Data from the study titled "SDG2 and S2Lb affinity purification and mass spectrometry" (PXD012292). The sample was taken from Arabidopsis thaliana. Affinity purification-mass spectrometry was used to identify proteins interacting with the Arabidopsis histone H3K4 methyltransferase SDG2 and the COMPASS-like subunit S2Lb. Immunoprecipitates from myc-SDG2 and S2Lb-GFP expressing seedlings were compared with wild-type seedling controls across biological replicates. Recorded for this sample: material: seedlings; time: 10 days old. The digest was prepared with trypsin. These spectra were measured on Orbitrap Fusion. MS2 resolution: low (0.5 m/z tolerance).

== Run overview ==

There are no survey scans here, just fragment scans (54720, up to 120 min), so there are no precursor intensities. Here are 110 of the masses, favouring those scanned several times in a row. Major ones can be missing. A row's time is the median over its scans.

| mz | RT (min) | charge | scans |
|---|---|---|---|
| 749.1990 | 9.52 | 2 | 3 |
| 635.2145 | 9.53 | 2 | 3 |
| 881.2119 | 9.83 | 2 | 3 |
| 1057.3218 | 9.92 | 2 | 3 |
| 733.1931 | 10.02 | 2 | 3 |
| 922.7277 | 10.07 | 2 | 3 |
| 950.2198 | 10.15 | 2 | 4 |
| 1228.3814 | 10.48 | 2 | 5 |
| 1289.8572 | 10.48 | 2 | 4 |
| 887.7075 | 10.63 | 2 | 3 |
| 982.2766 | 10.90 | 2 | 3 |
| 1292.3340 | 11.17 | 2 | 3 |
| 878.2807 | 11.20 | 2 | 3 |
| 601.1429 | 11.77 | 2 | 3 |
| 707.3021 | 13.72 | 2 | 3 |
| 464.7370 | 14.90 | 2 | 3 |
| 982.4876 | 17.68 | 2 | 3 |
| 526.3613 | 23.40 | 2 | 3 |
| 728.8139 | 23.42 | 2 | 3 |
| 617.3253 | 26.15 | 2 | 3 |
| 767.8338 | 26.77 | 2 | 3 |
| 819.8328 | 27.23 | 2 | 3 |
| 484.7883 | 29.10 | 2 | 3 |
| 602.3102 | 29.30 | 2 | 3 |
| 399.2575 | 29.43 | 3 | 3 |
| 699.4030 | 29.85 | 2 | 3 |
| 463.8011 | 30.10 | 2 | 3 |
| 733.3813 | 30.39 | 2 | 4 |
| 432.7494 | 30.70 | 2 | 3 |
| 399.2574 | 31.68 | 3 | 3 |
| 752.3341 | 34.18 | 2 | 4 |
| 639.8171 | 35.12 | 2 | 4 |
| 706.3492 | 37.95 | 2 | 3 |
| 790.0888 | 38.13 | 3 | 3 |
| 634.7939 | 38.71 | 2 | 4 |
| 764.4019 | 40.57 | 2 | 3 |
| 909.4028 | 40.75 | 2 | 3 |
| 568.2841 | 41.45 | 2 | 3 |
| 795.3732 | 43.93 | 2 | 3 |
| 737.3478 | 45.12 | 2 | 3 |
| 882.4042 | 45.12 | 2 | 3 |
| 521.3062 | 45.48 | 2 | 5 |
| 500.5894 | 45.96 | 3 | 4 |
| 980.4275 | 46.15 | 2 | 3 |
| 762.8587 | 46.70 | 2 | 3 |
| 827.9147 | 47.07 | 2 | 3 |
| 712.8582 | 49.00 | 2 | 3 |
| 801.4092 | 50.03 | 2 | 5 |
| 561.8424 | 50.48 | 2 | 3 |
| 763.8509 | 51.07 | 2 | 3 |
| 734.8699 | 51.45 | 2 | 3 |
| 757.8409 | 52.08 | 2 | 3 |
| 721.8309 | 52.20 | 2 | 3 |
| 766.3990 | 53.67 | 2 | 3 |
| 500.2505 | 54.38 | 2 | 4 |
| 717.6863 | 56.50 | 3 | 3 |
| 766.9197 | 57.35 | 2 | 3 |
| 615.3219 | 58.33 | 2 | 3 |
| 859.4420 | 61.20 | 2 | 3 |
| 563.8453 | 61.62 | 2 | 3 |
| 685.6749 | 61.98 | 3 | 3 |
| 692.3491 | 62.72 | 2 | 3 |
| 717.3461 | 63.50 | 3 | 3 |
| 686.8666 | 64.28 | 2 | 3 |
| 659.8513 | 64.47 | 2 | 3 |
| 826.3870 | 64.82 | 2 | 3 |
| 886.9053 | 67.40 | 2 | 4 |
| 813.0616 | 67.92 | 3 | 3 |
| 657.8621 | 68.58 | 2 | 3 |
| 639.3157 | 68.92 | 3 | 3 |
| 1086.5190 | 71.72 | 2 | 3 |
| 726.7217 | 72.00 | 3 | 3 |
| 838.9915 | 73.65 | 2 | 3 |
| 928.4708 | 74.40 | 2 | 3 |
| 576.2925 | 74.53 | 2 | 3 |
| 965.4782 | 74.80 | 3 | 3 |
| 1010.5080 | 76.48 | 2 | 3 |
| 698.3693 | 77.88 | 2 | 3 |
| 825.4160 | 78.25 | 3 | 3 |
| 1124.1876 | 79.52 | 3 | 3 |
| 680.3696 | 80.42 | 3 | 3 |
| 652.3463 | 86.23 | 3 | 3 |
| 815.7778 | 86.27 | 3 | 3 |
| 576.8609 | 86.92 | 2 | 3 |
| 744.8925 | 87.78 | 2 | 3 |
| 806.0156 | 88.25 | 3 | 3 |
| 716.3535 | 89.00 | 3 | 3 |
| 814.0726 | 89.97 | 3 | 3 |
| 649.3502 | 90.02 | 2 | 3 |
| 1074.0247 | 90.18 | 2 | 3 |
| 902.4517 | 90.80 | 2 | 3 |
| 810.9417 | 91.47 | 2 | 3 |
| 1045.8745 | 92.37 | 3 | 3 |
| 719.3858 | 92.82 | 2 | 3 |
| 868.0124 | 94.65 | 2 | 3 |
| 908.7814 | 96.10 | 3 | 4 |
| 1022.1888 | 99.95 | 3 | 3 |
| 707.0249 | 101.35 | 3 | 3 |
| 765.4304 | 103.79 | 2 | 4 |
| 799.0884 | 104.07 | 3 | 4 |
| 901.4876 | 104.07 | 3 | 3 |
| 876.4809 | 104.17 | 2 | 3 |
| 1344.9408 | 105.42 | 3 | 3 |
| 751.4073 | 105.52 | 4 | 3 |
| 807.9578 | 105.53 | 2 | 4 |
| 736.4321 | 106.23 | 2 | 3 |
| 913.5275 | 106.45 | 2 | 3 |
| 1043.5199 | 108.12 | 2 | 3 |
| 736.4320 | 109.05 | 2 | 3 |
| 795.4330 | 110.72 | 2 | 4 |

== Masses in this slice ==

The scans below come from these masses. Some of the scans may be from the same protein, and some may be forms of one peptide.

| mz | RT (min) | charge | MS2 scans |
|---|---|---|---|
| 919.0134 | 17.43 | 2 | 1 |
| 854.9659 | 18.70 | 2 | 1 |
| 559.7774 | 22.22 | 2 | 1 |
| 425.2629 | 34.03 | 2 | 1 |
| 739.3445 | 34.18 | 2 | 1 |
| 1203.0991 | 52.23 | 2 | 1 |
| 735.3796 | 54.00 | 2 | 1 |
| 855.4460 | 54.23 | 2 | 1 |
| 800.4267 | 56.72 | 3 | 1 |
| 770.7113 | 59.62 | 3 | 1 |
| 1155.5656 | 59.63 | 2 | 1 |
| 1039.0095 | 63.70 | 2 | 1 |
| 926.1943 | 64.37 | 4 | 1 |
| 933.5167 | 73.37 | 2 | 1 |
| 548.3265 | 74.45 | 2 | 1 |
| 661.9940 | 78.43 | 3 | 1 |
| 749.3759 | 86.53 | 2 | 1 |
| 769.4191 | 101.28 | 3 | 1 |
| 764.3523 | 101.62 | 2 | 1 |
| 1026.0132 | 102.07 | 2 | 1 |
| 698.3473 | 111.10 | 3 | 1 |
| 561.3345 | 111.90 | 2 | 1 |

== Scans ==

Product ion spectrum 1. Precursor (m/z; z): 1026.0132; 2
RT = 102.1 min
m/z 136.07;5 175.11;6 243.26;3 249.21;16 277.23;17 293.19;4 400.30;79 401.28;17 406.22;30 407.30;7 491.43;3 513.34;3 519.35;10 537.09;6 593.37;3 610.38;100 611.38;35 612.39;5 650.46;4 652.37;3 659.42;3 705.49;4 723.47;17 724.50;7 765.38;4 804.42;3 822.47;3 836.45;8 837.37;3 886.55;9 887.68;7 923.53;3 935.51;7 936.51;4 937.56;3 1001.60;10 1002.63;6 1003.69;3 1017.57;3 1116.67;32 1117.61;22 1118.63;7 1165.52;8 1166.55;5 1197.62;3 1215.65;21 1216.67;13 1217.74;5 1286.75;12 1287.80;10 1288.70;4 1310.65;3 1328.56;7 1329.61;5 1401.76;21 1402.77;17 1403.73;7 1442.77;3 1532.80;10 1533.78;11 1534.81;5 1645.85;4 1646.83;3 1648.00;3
Suggested sequence: IYELMDAVDDYIPIPQR, firm
Peak assignments: y5 = 610.38; y3 = 400.30; y5 iso1 = 611.38; y9 = 1116.67; b3 = 406.22; y9 iso1 = 1117.61; y10 = 1215.65; y12 = 1401.76; y6 = 723.47; y12 iso1 = 1402.77; b2 = 277.23; y3 iso1 = 401.28; a2 = 249.21; y10 iso1 = 1216.67; y11 = 1286.75; y13 iso1 = 1533.78; y8 = 1001.60; y11 iso1 = 1287.80; b4 = 519.35; y13 = 1532.80; y7 = 886.55; b7 = 836.45; b10 = 1165.52; b3 iso1 = 407.30; b11 = 1328.56; b8 = 935.51; y6 iso1 = 724.50; y8 iso1 = 1002.63; y1 = 175.11; immonium Y = 136.07; b11 iso1 = 1329.61; b10 iso1 = 1166.55; b8 iso1 = 936.51; b6 = 765.38; b5 = 650.46; y14 = 1645.85; y6-H2O = 705.49; y14 iso1 = 1646.83; b7 iso1 = 837.37; y10-H2O = 1197.62; a4 = 491.43; b11-H2O = 1310.65; y5-NH3 = 593.37; y4 = 513.34

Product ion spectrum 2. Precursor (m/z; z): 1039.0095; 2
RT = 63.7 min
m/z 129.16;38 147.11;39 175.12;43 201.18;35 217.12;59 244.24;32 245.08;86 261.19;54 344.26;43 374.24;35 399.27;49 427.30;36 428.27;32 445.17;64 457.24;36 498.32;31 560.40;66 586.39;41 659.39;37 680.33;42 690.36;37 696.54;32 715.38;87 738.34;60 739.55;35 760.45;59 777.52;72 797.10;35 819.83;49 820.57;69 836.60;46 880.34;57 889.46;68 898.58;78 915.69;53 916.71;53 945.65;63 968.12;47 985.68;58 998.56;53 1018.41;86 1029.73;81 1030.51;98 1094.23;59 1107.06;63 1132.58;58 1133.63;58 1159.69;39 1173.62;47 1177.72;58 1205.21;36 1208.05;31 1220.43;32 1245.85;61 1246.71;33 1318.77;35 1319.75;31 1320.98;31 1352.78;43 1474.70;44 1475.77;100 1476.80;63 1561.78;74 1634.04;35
Suggested sequence: MIVTASNDLNEETVDALNK, firm
Peak assignments: b2 = 245.08; y9 = 1018.41; y14 = 1561.78; y8 = 889.46; y5 = 560.40; y4 or b4 = 445.17; b9 = 945.65; y11 = 1245.85; y7 = 760.45; a2 = 217.12; y10 = 1132.58; y2 = 261.19; y13 = 1474.70; b3 = 344.26; y1 = 147.11; y1-H2O = 129.16; y6 = 659.39; b4-H2O or y4-H2O = 427.30; y3 = 374.24; y11 iso1 = 1246.71; b5-H2O = 498.32

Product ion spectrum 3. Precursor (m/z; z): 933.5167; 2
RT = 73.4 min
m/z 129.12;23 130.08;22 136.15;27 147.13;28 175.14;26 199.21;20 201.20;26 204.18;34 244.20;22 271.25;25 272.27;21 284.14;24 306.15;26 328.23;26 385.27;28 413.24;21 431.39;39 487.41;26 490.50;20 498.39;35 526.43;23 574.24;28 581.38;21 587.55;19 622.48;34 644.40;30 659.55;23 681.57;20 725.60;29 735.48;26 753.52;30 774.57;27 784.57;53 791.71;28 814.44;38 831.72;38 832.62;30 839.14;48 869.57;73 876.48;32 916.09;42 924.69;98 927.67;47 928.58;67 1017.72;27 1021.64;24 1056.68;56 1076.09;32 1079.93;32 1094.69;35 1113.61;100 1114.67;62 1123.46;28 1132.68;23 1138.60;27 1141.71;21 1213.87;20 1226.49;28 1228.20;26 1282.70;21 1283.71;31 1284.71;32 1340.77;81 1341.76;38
Suggested sequence: AGGIGGLGGLGGAGGGLGGVGGLGK, firm
Peak assignments: y15 = 1113.61; parent-H2O^2 = 924.69; y18 = 1340.77; y23^2 = 869.57; y12 = 928.58; y15 iso1 = 1114.67; y14 = 1056.68; y21^2 = 784.57; y5 = 431.39; y10 = 814.44; y18 iso1 = 1341.76; y2 = 204.18; y17 = 1283.71; b10 = 753.52; y8 = 644.40; y1 = 147.13; a6 = 385.27; b10-H2O = 735.48; a5 = 328.23; a4 = 271.25; b2 = 129.12; b7 = 526.43; b6 = 413.24; y7 = 587.55

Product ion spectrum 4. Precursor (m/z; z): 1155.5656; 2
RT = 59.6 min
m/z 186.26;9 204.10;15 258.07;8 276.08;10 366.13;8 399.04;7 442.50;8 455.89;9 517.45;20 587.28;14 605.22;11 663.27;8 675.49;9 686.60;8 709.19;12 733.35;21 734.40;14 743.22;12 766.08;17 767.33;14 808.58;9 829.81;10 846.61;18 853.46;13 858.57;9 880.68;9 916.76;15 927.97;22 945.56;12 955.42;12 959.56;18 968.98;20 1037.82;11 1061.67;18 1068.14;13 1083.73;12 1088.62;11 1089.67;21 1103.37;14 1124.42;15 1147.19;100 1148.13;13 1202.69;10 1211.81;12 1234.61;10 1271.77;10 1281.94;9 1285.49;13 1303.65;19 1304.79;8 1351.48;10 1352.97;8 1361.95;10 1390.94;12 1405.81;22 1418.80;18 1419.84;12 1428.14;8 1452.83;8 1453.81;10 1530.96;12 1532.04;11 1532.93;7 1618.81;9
Suggested sequence: ASSEETSSIDTNELITDLKEK, firm
Peak assignments: y6 = 733.35; y4 = 517.45; y11 = 1303.65; y12 = 1418.80; y8 = 959.56; y7 = 846.61; b6-H2O = 587.28; y15^2 = 853.46; y12 iso1 = 1419.84; y9 = 1088.62; b6 = 605.22; y2 = 276.08; b13 = 1351.48; y10 = 1202.69; y14 = 1618.81; y11 iso1 = 1304.79; y2-H2O = 258.07

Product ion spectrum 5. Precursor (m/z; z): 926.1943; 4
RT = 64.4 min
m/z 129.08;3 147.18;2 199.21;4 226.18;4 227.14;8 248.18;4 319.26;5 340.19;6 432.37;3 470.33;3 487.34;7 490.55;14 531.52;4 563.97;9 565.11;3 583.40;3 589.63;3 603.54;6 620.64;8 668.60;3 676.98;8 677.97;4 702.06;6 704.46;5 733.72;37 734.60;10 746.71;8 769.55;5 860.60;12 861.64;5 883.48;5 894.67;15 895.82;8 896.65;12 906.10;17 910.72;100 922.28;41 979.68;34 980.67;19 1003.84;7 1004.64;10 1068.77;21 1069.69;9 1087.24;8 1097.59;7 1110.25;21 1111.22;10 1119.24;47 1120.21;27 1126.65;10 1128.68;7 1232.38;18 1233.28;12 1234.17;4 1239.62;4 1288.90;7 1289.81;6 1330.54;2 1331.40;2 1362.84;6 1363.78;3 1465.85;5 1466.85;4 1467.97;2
Suggested sequence: KPEDIGAGDQGHM(ox)FGYATDETPELM(ox)PLTHVLATK, fair
Peak assignments: b21^2 = 1119.24; y13^2 = 733.72; y9 = 979.68; b20^2 = 1068.77; b21-H2O^2 = 1110.25; y9 iso1 = 980.67; b23^2 = 1232.38; y16^2 = 906.10; y9^2 = 490.55; b16^2 = 860.60; y10 = 1126.65; y10^2 = 563.97; b13^2 = 676.98; y11^2 = 620.64; b24^2 = 1288.90; b12^2 = 603.54; b9 = 883.48; y13 = 1465.85; y3 = 319.26; y7 = 769.55; y2 = 248.18; y11 = 1239.62; y13 iso1 = 1466.85; y5 = 531.52; b2 = 226.18; y6 = 668.60; y1-H2O = 129.08; y4 = 432.37; b5 = 583.40; b4 = 470.33; y1 = 147.18

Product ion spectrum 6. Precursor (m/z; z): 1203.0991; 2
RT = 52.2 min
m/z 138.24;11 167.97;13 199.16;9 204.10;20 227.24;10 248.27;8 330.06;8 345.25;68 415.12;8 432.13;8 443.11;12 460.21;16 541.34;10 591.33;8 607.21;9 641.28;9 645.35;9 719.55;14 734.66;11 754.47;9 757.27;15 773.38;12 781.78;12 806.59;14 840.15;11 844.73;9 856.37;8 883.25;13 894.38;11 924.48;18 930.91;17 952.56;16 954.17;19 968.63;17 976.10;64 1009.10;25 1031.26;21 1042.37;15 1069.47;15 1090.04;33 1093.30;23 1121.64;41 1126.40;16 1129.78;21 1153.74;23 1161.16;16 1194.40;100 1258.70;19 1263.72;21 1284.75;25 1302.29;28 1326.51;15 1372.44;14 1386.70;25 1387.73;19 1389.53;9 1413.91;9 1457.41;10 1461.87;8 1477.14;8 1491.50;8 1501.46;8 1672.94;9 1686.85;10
Suggested sequence: IIIDTYGGWGAHGGGAFSGKDPTK, good
Peak assignments: parent-H2O^2 = 1194.40; y3 = 345.25; y20^2 = 976.10; y12 = 1121.64; y22^2 = 1090.04; b12 = 1284.75; y15 = 1386.70; b21^2 = 1031.26; y13 = 1258.70; y15 iso1 = 1387.73; y4 = 460.21; y17-H2O^2 = 806.59; b6 or b15-H2O^2 = 719.55; b2 = 227.24; y18 = 1686.85; y6 = 645.35; a2 = 199.16; y2 = 248.27

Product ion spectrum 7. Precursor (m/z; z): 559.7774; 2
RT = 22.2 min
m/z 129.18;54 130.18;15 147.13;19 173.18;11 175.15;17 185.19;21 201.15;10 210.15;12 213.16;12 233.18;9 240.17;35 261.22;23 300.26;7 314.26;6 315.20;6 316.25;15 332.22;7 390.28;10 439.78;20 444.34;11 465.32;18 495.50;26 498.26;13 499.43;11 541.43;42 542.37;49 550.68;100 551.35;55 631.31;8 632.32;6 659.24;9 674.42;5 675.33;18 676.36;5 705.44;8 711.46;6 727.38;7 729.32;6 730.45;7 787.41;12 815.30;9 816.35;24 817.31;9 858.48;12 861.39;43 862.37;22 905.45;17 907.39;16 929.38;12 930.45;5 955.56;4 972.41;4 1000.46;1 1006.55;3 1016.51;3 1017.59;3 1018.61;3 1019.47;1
Suggested sequence: EKWDGLENK, fair
Peak assignments: parent-H2O^2 = 550.68; y1-H2O = 129.18; y7 = 861.39; b2-H2O = 240.17; y8^2 = 495.50; y2 = 261.22; y7 iso1 = 862.37; y1 = 147.13; y6 = 675.33; b7 = 858.48; b3 = 444.34; y3 = 390.28; b6 = 729.32; b6-H2O = 711.46; y6 iso1 = 676.36; b8 = 972.41; b8-NH3 = 955.56

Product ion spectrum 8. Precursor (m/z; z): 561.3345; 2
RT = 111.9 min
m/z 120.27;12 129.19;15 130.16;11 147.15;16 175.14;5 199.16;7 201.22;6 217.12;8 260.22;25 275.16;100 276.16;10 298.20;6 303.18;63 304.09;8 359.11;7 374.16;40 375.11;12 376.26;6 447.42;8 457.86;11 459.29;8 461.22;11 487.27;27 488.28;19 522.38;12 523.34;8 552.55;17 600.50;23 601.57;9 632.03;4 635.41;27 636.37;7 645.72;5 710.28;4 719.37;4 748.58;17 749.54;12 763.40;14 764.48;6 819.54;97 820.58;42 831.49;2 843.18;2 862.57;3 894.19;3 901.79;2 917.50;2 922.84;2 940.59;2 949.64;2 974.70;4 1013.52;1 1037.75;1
Suggested sequence: unidentified

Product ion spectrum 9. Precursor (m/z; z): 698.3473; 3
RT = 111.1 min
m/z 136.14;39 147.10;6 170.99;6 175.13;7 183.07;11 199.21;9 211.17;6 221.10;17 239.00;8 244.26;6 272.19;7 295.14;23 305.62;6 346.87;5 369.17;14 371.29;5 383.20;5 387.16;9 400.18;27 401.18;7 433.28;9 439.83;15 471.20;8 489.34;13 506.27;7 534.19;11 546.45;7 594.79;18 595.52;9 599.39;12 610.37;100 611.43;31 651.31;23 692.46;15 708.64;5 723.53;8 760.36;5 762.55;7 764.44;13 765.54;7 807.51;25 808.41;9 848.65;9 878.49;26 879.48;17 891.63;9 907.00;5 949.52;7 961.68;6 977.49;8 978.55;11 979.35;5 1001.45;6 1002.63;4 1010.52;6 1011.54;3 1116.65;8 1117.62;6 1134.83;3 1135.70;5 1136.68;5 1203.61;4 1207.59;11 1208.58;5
Relative to scan 1, the neutral mass is about 42.01 Da heavier. The peaks in common include scan 1's y1, y3, y5, y6, y8 and y9. Moved by the same mass: scan 1's b6 to 807.51, b7 to 878.49, b10 to 1207.59.
Suggested sequence: (+26)-IYELM(ox)DAVDDYIPIPQR, fair
Peak assignments: y5 = 610.37; immonium Y = 136.14; y5 iso1 = 611.43; y3 = 400.18; b7 = 878.49; b6 = 807.51; b7 iso1 = 879.48; b7^2 = 439.83; b8^2 = 489.34; y10-H2O^2 = 599.39; b10 = 1207.59; b6 iso1 = 808.41; b10-H2O^2 = 595.52; y6 = 723.53; y9 = 1116.65; y3 iso1 = 401.18; y1 = 175.13; y8 = 1001.45; y9 iso1 = 1117.62; y3-NH3 = 383.20; b10 iso1 = 1208.58; y8 iso1 = 1002.63

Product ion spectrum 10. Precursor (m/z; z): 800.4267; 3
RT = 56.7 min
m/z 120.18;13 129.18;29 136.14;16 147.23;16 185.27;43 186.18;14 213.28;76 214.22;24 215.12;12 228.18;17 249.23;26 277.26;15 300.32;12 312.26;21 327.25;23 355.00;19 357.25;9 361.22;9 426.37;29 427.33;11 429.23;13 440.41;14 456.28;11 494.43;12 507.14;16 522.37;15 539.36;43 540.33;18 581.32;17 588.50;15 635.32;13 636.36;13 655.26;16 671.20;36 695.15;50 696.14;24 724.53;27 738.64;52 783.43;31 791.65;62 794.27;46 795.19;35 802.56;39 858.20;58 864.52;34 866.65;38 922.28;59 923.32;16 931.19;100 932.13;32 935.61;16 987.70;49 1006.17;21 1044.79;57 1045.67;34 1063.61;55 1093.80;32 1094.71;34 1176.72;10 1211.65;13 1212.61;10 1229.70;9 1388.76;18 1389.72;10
Suggested sequence: VLVNIEQQSPDIAQGVH(ox)GHLTK, speculative / VLVNIEQQSPDIAQGVHGH(ox)LTK, speculative
Peak assignments, taking the likeliest candidate: y17^2 = 931.19; b2 = 213.28; y19^2 = 1044.79; y10 = 1063.61; y14^2 = 738.64; y13^2 = 695.15; y18^2 = 987.70; b5 = 539.36; a2 = 185.27; y15^2 = 802.56; y16^2 = 866.65; y8 = 864.52; b4 = 426.37; y1-H2O = 129.18; b3 = 312.26; y6^2 = 355.00; y13 = 1388.76; b5 iso1 = 540.33; y1 = 147.23; b5-NH3 = 522.37; b4 iso1 = 427.33; y13 iso1 = 1389.72; y11 = 1176.72; y3 = 361.22

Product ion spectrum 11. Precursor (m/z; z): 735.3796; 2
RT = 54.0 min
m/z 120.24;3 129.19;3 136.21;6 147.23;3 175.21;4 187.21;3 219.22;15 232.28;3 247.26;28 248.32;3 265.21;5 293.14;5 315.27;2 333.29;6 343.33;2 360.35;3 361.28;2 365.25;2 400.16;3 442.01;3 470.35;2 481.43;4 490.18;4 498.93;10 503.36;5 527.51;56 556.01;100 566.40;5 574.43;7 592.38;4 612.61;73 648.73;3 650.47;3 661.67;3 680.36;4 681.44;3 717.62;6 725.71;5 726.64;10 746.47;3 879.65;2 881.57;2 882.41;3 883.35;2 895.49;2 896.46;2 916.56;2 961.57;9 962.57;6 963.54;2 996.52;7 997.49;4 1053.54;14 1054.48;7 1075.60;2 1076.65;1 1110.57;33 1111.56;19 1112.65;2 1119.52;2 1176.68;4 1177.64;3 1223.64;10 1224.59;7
Suggested sequence: FVIGGP(ox)HGDAGLTGR, tentative / FVIGGPH(ox)GDAGLTGR, speculative
Peak assignments, taking the likeliest candidate: y12^2 = 556.01; y13^2 = 612.61; y11^2 = 527.51; y12 = 1110.57; b2 = 247.26; y12 iso1 = 1111.56; a2 = 219.22; y11 = 1053.54; y10^2 = 498.93; parent-H2O^2 = 726.64; y13 = 1223.64; y11 iso1 = 1054.48; y6 = 574.43; y13 iso1 = 1224.59; y3 = 333.29; y5 = 503.36; y1 = 175.21; y8 = 746.47; b3 = 360.35; y2 = 232.28; b9 = 896.46; y3-H2O = 315.27; b12-H2O = 1119.52

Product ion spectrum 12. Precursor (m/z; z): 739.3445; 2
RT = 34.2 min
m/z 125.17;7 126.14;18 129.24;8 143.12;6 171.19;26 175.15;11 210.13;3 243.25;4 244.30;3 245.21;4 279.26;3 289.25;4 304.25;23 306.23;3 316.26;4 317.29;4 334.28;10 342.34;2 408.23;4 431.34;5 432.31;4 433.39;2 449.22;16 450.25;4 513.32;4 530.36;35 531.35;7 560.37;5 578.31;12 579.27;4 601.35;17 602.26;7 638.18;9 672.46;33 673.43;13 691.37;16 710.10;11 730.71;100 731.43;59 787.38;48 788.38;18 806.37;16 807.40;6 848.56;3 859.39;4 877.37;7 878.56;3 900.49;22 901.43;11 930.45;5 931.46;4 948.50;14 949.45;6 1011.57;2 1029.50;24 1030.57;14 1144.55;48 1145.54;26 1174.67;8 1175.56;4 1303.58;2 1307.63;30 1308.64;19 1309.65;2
Suggested sequence: (ac)-KYDEIDAAPEER, good
Peak assignments: parent-H2O^2 = 730.71; y10 = 1144.55; y7 = 787.38; y4 = 530.36; y6 = 672.46; y11 = 1307.63; b1 = 171.19; y10 iso1 = 1145.54; y9 = 1029.50; y2 = 304.25; y8 = 900.49; y11 iso1 = 1308.64; y5 = 601.35; b5 = 691.37; b3 = 449.22; b6 = 806.37; b8 = 948.50; y9 iso1 = 1030.57; b4 = 578.31; y8 iso1 = 901.43; y1 = 175.15; b2 = 334.28; b10 = 1174.67; b7 = 877.37; y5 iso1 = 602.26; y4 iso1 = 531.35; a1 = 143.12; b6 iso1 = 807.40; b8 iso1 = 949.45; b4-H2O = 560.37; b3-H2O = 431.34; b8-H2O = 930.45; y4-NH3 = 513.32; b2-NH3 = 317.29; b7-H2O = 859.39; b4 iso1 = 579.27; b2-H2O = 316.26; b10 iso1 = 1175.56; b3 iso1 = 450.25; a2 = 306.23; b7 iso1 = 878.56; y9-H2O = 1011.57; b11 = 1303.58

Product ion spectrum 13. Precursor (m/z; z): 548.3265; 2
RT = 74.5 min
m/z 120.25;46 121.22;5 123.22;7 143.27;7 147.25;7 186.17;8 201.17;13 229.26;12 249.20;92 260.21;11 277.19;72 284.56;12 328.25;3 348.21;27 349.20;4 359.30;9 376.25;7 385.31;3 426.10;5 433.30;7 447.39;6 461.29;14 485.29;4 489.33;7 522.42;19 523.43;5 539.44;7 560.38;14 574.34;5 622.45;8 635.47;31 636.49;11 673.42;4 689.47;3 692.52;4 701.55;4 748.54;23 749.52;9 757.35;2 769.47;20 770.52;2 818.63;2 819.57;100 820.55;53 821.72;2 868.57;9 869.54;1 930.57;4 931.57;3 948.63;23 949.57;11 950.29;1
Suggested sequence: FEAIIYVLK, firm
Peak assignments: y7 = 819.57; a2 = 249.20; b2 = 277.19; y7 iso1 = 820.55; y5 = 635.47; b3 = 348.21; y8 = 948.63; y6 = 748.54; y4 = 522.42; b4 = 461.29; y2 = 260.21; y5 iso1 = 636.49; y3 = 359.30; y6 iso1 = 749.52; y1 = 147.25; a4 = 433.30; parent-H2O^2 = 539.44; b5 = 574.34; y4 iso1 = 523.43; y8-H2O = 930.57; b7-H2O = 818.63

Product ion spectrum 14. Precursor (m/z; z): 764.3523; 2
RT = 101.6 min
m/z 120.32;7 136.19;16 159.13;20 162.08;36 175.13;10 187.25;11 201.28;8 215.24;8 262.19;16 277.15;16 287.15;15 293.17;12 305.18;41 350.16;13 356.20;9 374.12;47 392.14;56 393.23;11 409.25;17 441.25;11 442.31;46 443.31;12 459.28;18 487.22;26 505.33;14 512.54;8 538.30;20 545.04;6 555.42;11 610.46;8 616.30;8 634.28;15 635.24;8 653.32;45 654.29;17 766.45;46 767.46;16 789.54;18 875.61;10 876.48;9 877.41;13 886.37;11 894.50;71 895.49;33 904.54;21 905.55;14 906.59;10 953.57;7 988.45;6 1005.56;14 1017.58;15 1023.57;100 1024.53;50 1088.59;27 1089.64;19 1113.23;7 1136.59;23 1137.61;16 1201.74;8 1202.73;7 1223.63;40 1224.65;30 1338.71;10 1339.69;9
Suggested sequence: (ac)-FDSLEQLDEFSR, good
Peak assignments: y8 = 1023.57; y7 = 894.50; b3 = 392.14; y8 iso1 = 1024.53; b3-H2O = 374.12; y6 = 766.45; y5 = 653.32; b2 = 305.18; y10 = 1223.63; a1 = 162.08; y7 iso1 = 895.49; y10 iso1 = 1224.65; b4-H2O = 487.22; y9 = 1136.59; y4 = 538.30; y3 = 409.25; y5 iso1 = 654.29; y9 iso1 = 1137.61; y6 iso1 = 767.46; a2 = 277.15; y2 = 262.19; b5 = 634.28; b2-H2O = 287.15; y8-H2O = 1005.56; b4 = 505.33; y7-NH3 = 877.41; b3 iso1 = 393.23; y1 = 175.13; y11 = 1338.71; y11 iso1 = 1339.69; y8^2 = 512.54; b5-H2O = 616.30

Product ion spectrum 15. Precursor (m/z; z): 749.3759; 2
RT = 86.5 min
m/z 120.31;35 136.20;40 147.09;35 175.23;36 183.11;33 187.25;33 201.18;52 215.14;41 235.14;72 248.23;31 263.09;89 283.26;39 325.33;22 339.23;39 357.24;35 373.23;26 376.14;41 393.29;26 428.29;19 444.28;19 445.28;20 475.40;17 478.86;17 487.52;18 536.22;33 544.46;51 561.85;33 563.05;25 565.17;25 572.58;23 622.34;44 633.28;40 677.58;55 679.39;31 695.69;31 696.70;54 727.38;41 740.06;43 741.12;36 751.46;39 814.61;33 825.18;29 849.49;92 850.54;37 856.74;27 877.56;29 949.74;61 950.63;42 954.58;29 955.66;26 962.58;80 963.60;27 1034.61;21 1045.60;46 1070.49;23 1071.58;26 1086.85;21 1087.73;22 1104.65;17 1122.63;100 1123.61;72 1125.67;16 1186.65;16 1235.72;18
Suggested sequence: DFIC(cam)LVQTC(cam)LTK, firm
Peak assignments: y9 = 1122.63; y7 = 849.49; b2 = 263.09; y8 = 962.58; y9 iso1 = 1123.61; a2 = 235.14; y5 = 622.34; b3 = 376.14; y7 iso1 = 850.54; y1 = 147.09; y9^2 = 561.85; b4 = 536.22; y2 = 248.23; y8 iso1 = 963.60; y10 = 1235.72; y9-H2O = 1104.65

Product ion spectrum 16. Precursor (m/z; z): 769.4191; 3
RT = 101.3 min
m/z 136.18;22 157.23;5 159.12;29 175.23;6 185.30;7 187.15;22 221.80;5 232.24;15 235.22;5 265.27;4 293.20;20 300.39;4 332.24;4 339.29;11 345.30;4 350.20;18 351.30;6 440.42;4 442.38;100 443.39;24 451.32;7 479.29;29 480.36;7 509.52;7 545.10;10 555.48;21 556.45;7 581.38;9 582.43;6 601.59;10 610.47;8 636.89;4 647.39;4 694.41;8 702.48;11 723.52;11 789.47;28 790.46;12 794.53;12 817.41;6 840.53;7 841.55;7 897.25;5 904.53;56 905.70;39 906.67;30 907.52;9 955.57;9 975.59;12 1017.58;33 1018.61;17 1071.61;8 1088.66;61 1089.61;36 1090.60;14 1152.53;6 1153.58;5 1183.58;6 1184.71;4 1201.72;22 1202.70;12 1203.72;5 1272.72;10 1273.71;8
Suggested sequence: SLALALYGDISLTQITGM(ox)PLGR, good
Peak assignments: y4 = 442.38; b9 = 904.53; b9 iso1 = 905.70; y10 = 1089.61; b10 = 1017.58; b8 = 789.47; y4 iso1 = 443.39; immonium Y = 136.18; b10 iso1 = 1018.61; y2 = 232.24; y10 iso1 = 1090.60; b8 iso1 = 790.46; y12-NH3 = 1272.72; y12-NH3 iso1 = 1273.71; y10-H2O = 1071.61; y1 = 175.23; y1-H2O = 157.23; y4^2 = 221.80; y3 = 345.30

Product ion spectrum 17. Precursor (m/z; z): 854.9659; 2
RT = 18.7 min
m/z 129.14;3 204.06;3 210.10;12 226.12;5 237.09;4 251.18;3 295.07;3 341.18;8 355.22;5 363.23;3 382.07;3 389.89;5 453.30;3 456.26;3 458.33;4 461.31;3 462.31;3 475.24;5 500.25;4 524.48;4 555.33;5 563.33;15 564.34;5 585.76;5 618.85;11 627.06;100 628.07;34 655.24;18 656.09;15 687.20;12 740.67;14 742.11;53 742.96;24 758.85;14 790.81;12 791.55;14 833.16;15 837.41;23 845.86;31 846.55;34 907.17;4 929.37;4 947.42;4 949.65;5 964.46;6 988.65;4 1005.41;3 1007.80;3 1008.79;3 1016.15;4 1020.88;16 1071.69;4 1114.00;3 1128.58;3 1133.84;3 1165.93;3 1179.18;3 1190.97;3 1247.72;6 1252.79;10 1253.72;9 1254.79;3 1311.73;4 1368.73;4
Suggested sequence: KPHVNIGTIGHVDHGK, firm
Peak assignments: y14^2 = 742.11; parent-H2O^2 = 845.86; y15^2 = 790.81; y3 = 341.18; y12 = 1247.72; y5 = 555.33; b2 = 226.12; b13 = 1368.73; b4 = 462.31; y1-H2O = 129.14; y2 = 204.06; y4 = 456.26; b3 = 363.23

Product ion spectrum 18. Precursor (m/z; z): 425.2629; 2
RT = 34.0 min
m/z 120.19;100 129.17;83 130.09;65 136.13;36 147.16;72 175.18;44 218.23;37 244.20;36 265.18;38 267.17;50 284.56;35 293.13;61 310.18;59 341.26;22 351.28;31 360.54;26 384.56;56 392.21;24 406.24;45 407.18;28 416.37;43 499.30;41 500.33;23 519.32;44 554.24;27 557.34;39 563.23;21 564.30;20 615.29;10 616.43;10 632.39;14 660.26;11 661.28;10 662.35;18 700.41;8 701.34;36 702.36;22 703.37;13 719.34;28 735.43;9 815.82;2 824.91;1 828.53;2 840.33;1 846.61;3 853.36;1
Suggested sequence: (+26)-EHILLAK, fair
Peak assignments: y1-H2O = 129.17; y1 = 147.16; b2 = 293.13; b3 = 406.24; b4 = 519.32; parent-H2O^2 = 416.37; y5 = 557.34; a2 = 265.18; y2 = 218.23; b5 = 632.39

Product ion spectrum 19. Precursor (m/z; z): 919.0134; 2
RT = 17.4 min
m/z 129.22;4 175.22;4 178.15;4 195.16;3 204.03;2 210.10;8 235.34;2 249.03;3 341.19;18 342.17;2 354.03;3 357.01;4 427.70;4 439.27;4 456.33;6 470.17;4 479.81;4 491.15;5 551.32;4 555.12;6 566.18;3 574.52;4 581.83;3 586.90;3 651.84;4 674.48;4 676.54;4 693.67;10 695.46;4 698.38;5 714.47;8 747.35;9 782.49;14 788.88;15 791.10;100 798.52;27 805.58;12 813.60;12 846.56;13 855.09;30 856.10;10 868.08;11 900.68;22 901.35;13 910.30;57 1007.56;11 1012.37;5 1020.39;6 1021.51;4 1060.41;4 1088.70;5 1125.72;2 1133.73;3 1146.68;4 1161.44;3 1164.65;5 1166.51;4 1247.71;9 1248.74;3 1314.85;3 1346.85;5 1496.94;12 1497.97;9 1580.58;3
Compared with scan 17, the neutral mass is about 128.10 Da heavier. Shared peaks include scan 17's y2, y3, y4, y5, y12 and y15^2. Moved by the same mass: scan 17's b3 to 491.15 (b4 here), b13 to 1496.94 (b14 here).
Suggested sequence: KKPHVNIGTIGHVDHGK, firm
Peak assignments: y15^2 = 791.10; parent-H2O^2 = 910.30; y16^2 = 855.09; y3 = 341.19; b14 = 1496.94; b14 iso1 = 1497.97; y12 = 1247.71; y4 = 456.33; y5 = 555.12; y10 = 1020.39; y13 = 1346.85; b4 = 491.15; b10 = 1088.70; a6 = 676.54; y1-H2O = 129.22; y10 iso1 = 1021.51; y4-NH3 = 439.27; y12 iso1 = 1248.74; y11 = 1133.73; y2 = 204.03

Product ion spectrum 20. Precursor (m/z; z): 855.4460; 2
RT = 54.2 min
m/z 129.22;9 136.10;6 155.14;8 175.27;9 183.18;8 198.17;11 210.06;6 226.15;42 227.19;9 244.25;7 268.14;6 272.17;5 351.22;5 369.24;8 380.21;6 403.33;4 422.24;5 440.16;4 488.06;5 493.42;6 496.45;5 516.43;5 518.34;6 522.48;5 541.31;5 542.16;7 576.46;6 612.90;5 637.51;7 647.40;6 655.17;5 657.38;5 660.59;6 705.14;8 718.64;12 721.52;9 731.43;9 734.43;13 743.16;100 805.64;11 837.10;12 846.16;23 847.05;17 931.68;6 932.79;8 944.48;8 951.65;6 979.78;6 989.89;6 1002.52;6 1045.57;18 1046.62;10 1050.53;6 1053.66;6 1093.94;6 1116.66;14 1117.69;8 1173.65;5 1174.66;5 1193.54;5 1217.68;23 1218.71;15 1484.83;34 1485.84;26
Suggested sequence: (+26)-AQPGLTATNVNVDEVR, good
Peak assignments: y14^2 = 743.16; b2 = 226.15; y14 = 1484.83; y14 iso1 = 1485.84; y11 = 1217.68; y9 = 1045.57; y11 iso1 = 1218.71; y10 = 1116.66; a2 = 198.17; y9 iso1 = 1046.62; y1 = 175.27; y6 = 731.43; y10 iso1 = 1117.69; y8 = 944.48; a7 = 637.51; b4 = 380.21; y4 = 518.34; b6-H2O = 576.46; b5 = 493.42; b7-H2O = 647.40; a10 = 951.65; y3 = 403.33

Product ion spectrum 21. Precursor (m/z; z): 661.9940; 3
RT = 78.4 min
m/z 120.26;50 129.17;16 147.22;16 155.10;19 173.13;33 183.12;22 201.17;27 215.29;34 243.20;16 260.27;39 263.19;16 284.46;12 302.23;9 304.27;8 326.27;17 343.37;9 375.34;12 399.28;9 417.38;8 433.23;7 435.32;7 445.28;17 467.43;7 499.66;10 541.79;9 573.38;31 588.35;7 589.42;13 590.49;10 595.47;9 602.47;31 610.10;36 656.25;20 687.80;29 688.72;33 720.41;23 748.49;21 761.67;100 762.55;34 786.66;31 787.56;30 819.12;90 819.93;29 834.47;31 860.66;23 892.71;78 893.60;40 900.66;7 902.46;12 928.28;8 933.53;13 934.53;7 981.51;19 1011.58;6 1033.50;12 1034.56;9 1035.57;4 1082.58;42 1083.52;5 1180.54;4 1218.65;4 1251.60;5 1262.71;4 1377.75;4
Suggested sequence: EAFDFRPGMM(ox)AINLDLK, firm
Peak assignments: y13^2 = 761.67; y14^2 = 819.12; y15^2 = 892.71; immonium F = 120.26; y2 = 260.27; y11^2 = 610.10; a2 = 173.13; y7 = 786.66; y5 = 602.47; y12^2 = 687.80; b2 = 201.17; b2-H2O = 183.12; b6-H2O = 748.49; parent-H2O^3 = 656.25; b4-H2O = 445.28; y1 = 147.22; y1-H2O = 129.17; y2-NH3 = 243.20; y8 = 933.53; y3 = 375.34; b9-H2O = 1033.50; b8-H2O = 902.46; b9-H2O iso1 = 1034.56; y15^3 = 595.47; y16^2 = 928.28; y8 iso1 = 934.53; y8^2 = 467.43; a4 = 435.32; b11-H2O = 1251.60; y11 = 1218.65; b10-H2O = 1180.54

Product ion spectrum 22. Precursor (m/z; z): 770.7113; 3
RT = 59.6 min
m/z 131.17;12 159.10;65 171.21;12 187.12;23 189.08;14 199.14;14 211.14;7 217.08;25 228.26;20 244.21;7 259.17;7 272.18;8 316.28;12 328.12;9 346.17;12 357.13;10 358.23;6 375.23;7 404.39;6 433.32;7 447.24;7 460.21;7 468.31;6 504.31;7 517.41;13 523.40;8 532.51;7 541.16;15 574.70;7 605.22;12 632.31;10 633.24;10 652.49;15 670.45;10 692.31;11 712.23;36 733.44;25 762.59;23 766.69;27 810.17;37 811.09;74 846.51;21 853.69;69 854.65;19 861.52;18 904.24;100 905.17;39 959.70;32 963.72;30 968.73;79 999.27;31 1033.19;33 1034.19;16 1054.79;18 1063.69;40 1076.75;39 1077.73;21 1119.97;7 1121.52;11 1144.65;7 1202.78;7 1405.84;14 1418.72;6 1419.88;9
Same neutral mass as scan 4, in a different charge state and at about the same time. Recurring here: scan 4's b6, y4, y6, y7, y8, y10, y12 and y15^2.
Suggested sequence: ASSEETSSIDTNELITDLKEK, firm
Peak assignments: y16^2 = 904.24; y17^2 = 968.73; y15^2 = 853.69; b2 = 159.10; y19^2 = 1076.75; y14^2 = 810.17; y18^2 = 1033.19; y8 = 959.70; y13^2 = 766.69; y6 = 733.44; y7 = 846.51; b3-H2O = 228.26; y11^2 = 652.49; y4 = 517.41; a2 = 131.17; b6 = 605.22; b7 = 692.31; b4-H2O = 357.13; y5 = 632.31; y10 = 1202.78; b4 = 375.23; y20^2 = 1119.97; y3 = 404.39; y12 = 1418.72

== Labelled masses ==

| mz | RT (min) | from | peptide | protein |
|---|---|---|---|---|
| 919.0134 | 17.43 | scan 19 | KKPHVNIGTIGHVDHGK | TUFA |
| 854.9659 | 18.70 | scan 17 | KPHVNIGTIGHVDHGK | TUFA |
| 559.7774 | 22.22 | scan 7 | EKWDGLENK (uncertain) | CURT1A, if the peptide is right |
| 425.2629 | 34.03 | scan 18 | (+26)-EHILLAK (uncertain) | TUFA, if the peptide is right |
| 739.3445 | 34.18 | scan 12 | (ac)-KYDEIDAAPEER | TUFA |
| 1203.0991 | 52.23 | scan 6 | IIIDTYGGWGAHGGGAFSGKDPTK | METK3 (or a close relative) |
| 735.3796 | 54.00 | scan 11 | FVIGGP(ox)HGDAGLTGR (uncertain) | METK3 (or a close relative), if the peptide is right |
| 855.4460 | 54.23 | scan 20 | (+26)-AQPGLTATNVNVDEVR | hypothetical protein (A0A654EN28) |
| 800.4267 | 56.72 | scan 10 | VLVNIEQQSPDIAQGVH(ox)GHLTK (only a guess) | METK3 (or a close relative), if the peptide is right |
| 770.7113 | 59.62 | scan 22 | ASSEETSSIDTNELITDLKEK | CURT1A |
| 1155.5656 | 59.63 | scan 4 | ASSEETSSIDTNELITDLKEK | CURT1A |
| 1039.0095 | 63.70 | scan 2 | MIVTASNDLNEETVDALNK | NAPRT1 |
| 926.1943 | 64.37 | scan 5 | KPEDIGAGDQGHM(ox)FGYATDETPELM(ox)PLTHVLATK (uncertain) | METK3, if the peptide is right |
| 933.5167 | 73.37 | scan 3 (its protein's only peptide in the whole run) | AGGIGGLGGLGGAGGGLGGVGGLGK | Uncharacterized protein (A0A178WCJ3) (rests on one peptide) |
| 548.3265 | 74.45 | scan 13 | FEAIIYVLK | TUFA |
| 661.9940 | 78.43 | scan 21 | EAFDFRPGMM(ox)AINLDLK | METK3 |
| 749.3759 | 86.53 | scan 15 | DFIC(cam)LVQTC(cam)LTK | NAPRT1 |
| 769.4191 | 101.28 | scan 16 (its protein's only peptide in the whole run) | SLALALYGDISLTQITGM(ox)PLGR | RECG1 (rests on one peptide) |
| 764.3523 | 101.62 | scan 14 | (ac)-FDSLEQLDEFSR | psbE |
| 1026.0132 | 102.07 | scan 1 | IYELMDAVDDYIPIPQR | TUFA |
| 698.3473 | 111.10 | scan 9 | (+26)-IYELM(ox)DAVDDYIPIPQR (uncertain) | TUFA, if the peptide is right |
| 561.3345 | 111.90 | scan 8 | not assigned | - |

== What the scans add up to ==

- Scans 1, 12, 13, 17 and 19: 5 peptides of Elongation factor Tu, chloroplastic (TUFA, P17745). These scans cover residues 76-92, 113-124, 266-282 and 382-390 of its 476 residues. Scans 9 and 18 may belong here too.
- Scans 2 and 15: 2 peptides of Nicotinate phosphoribosyltransferase 1 (NAPRT1, Q8RWM2). These scans cover residues 252-263 and 363-381 of its 559 residues.
- Scans 6 and 21: 2 peptides of S-adenosylmethionine synthase 3 (METK3, Q9SJL8). These scans cover residues 254-277 and 339-355 of its 390 residues. 1 of the peptides could also come from a close relative. Scans 5, 10 and 11 may belong here too.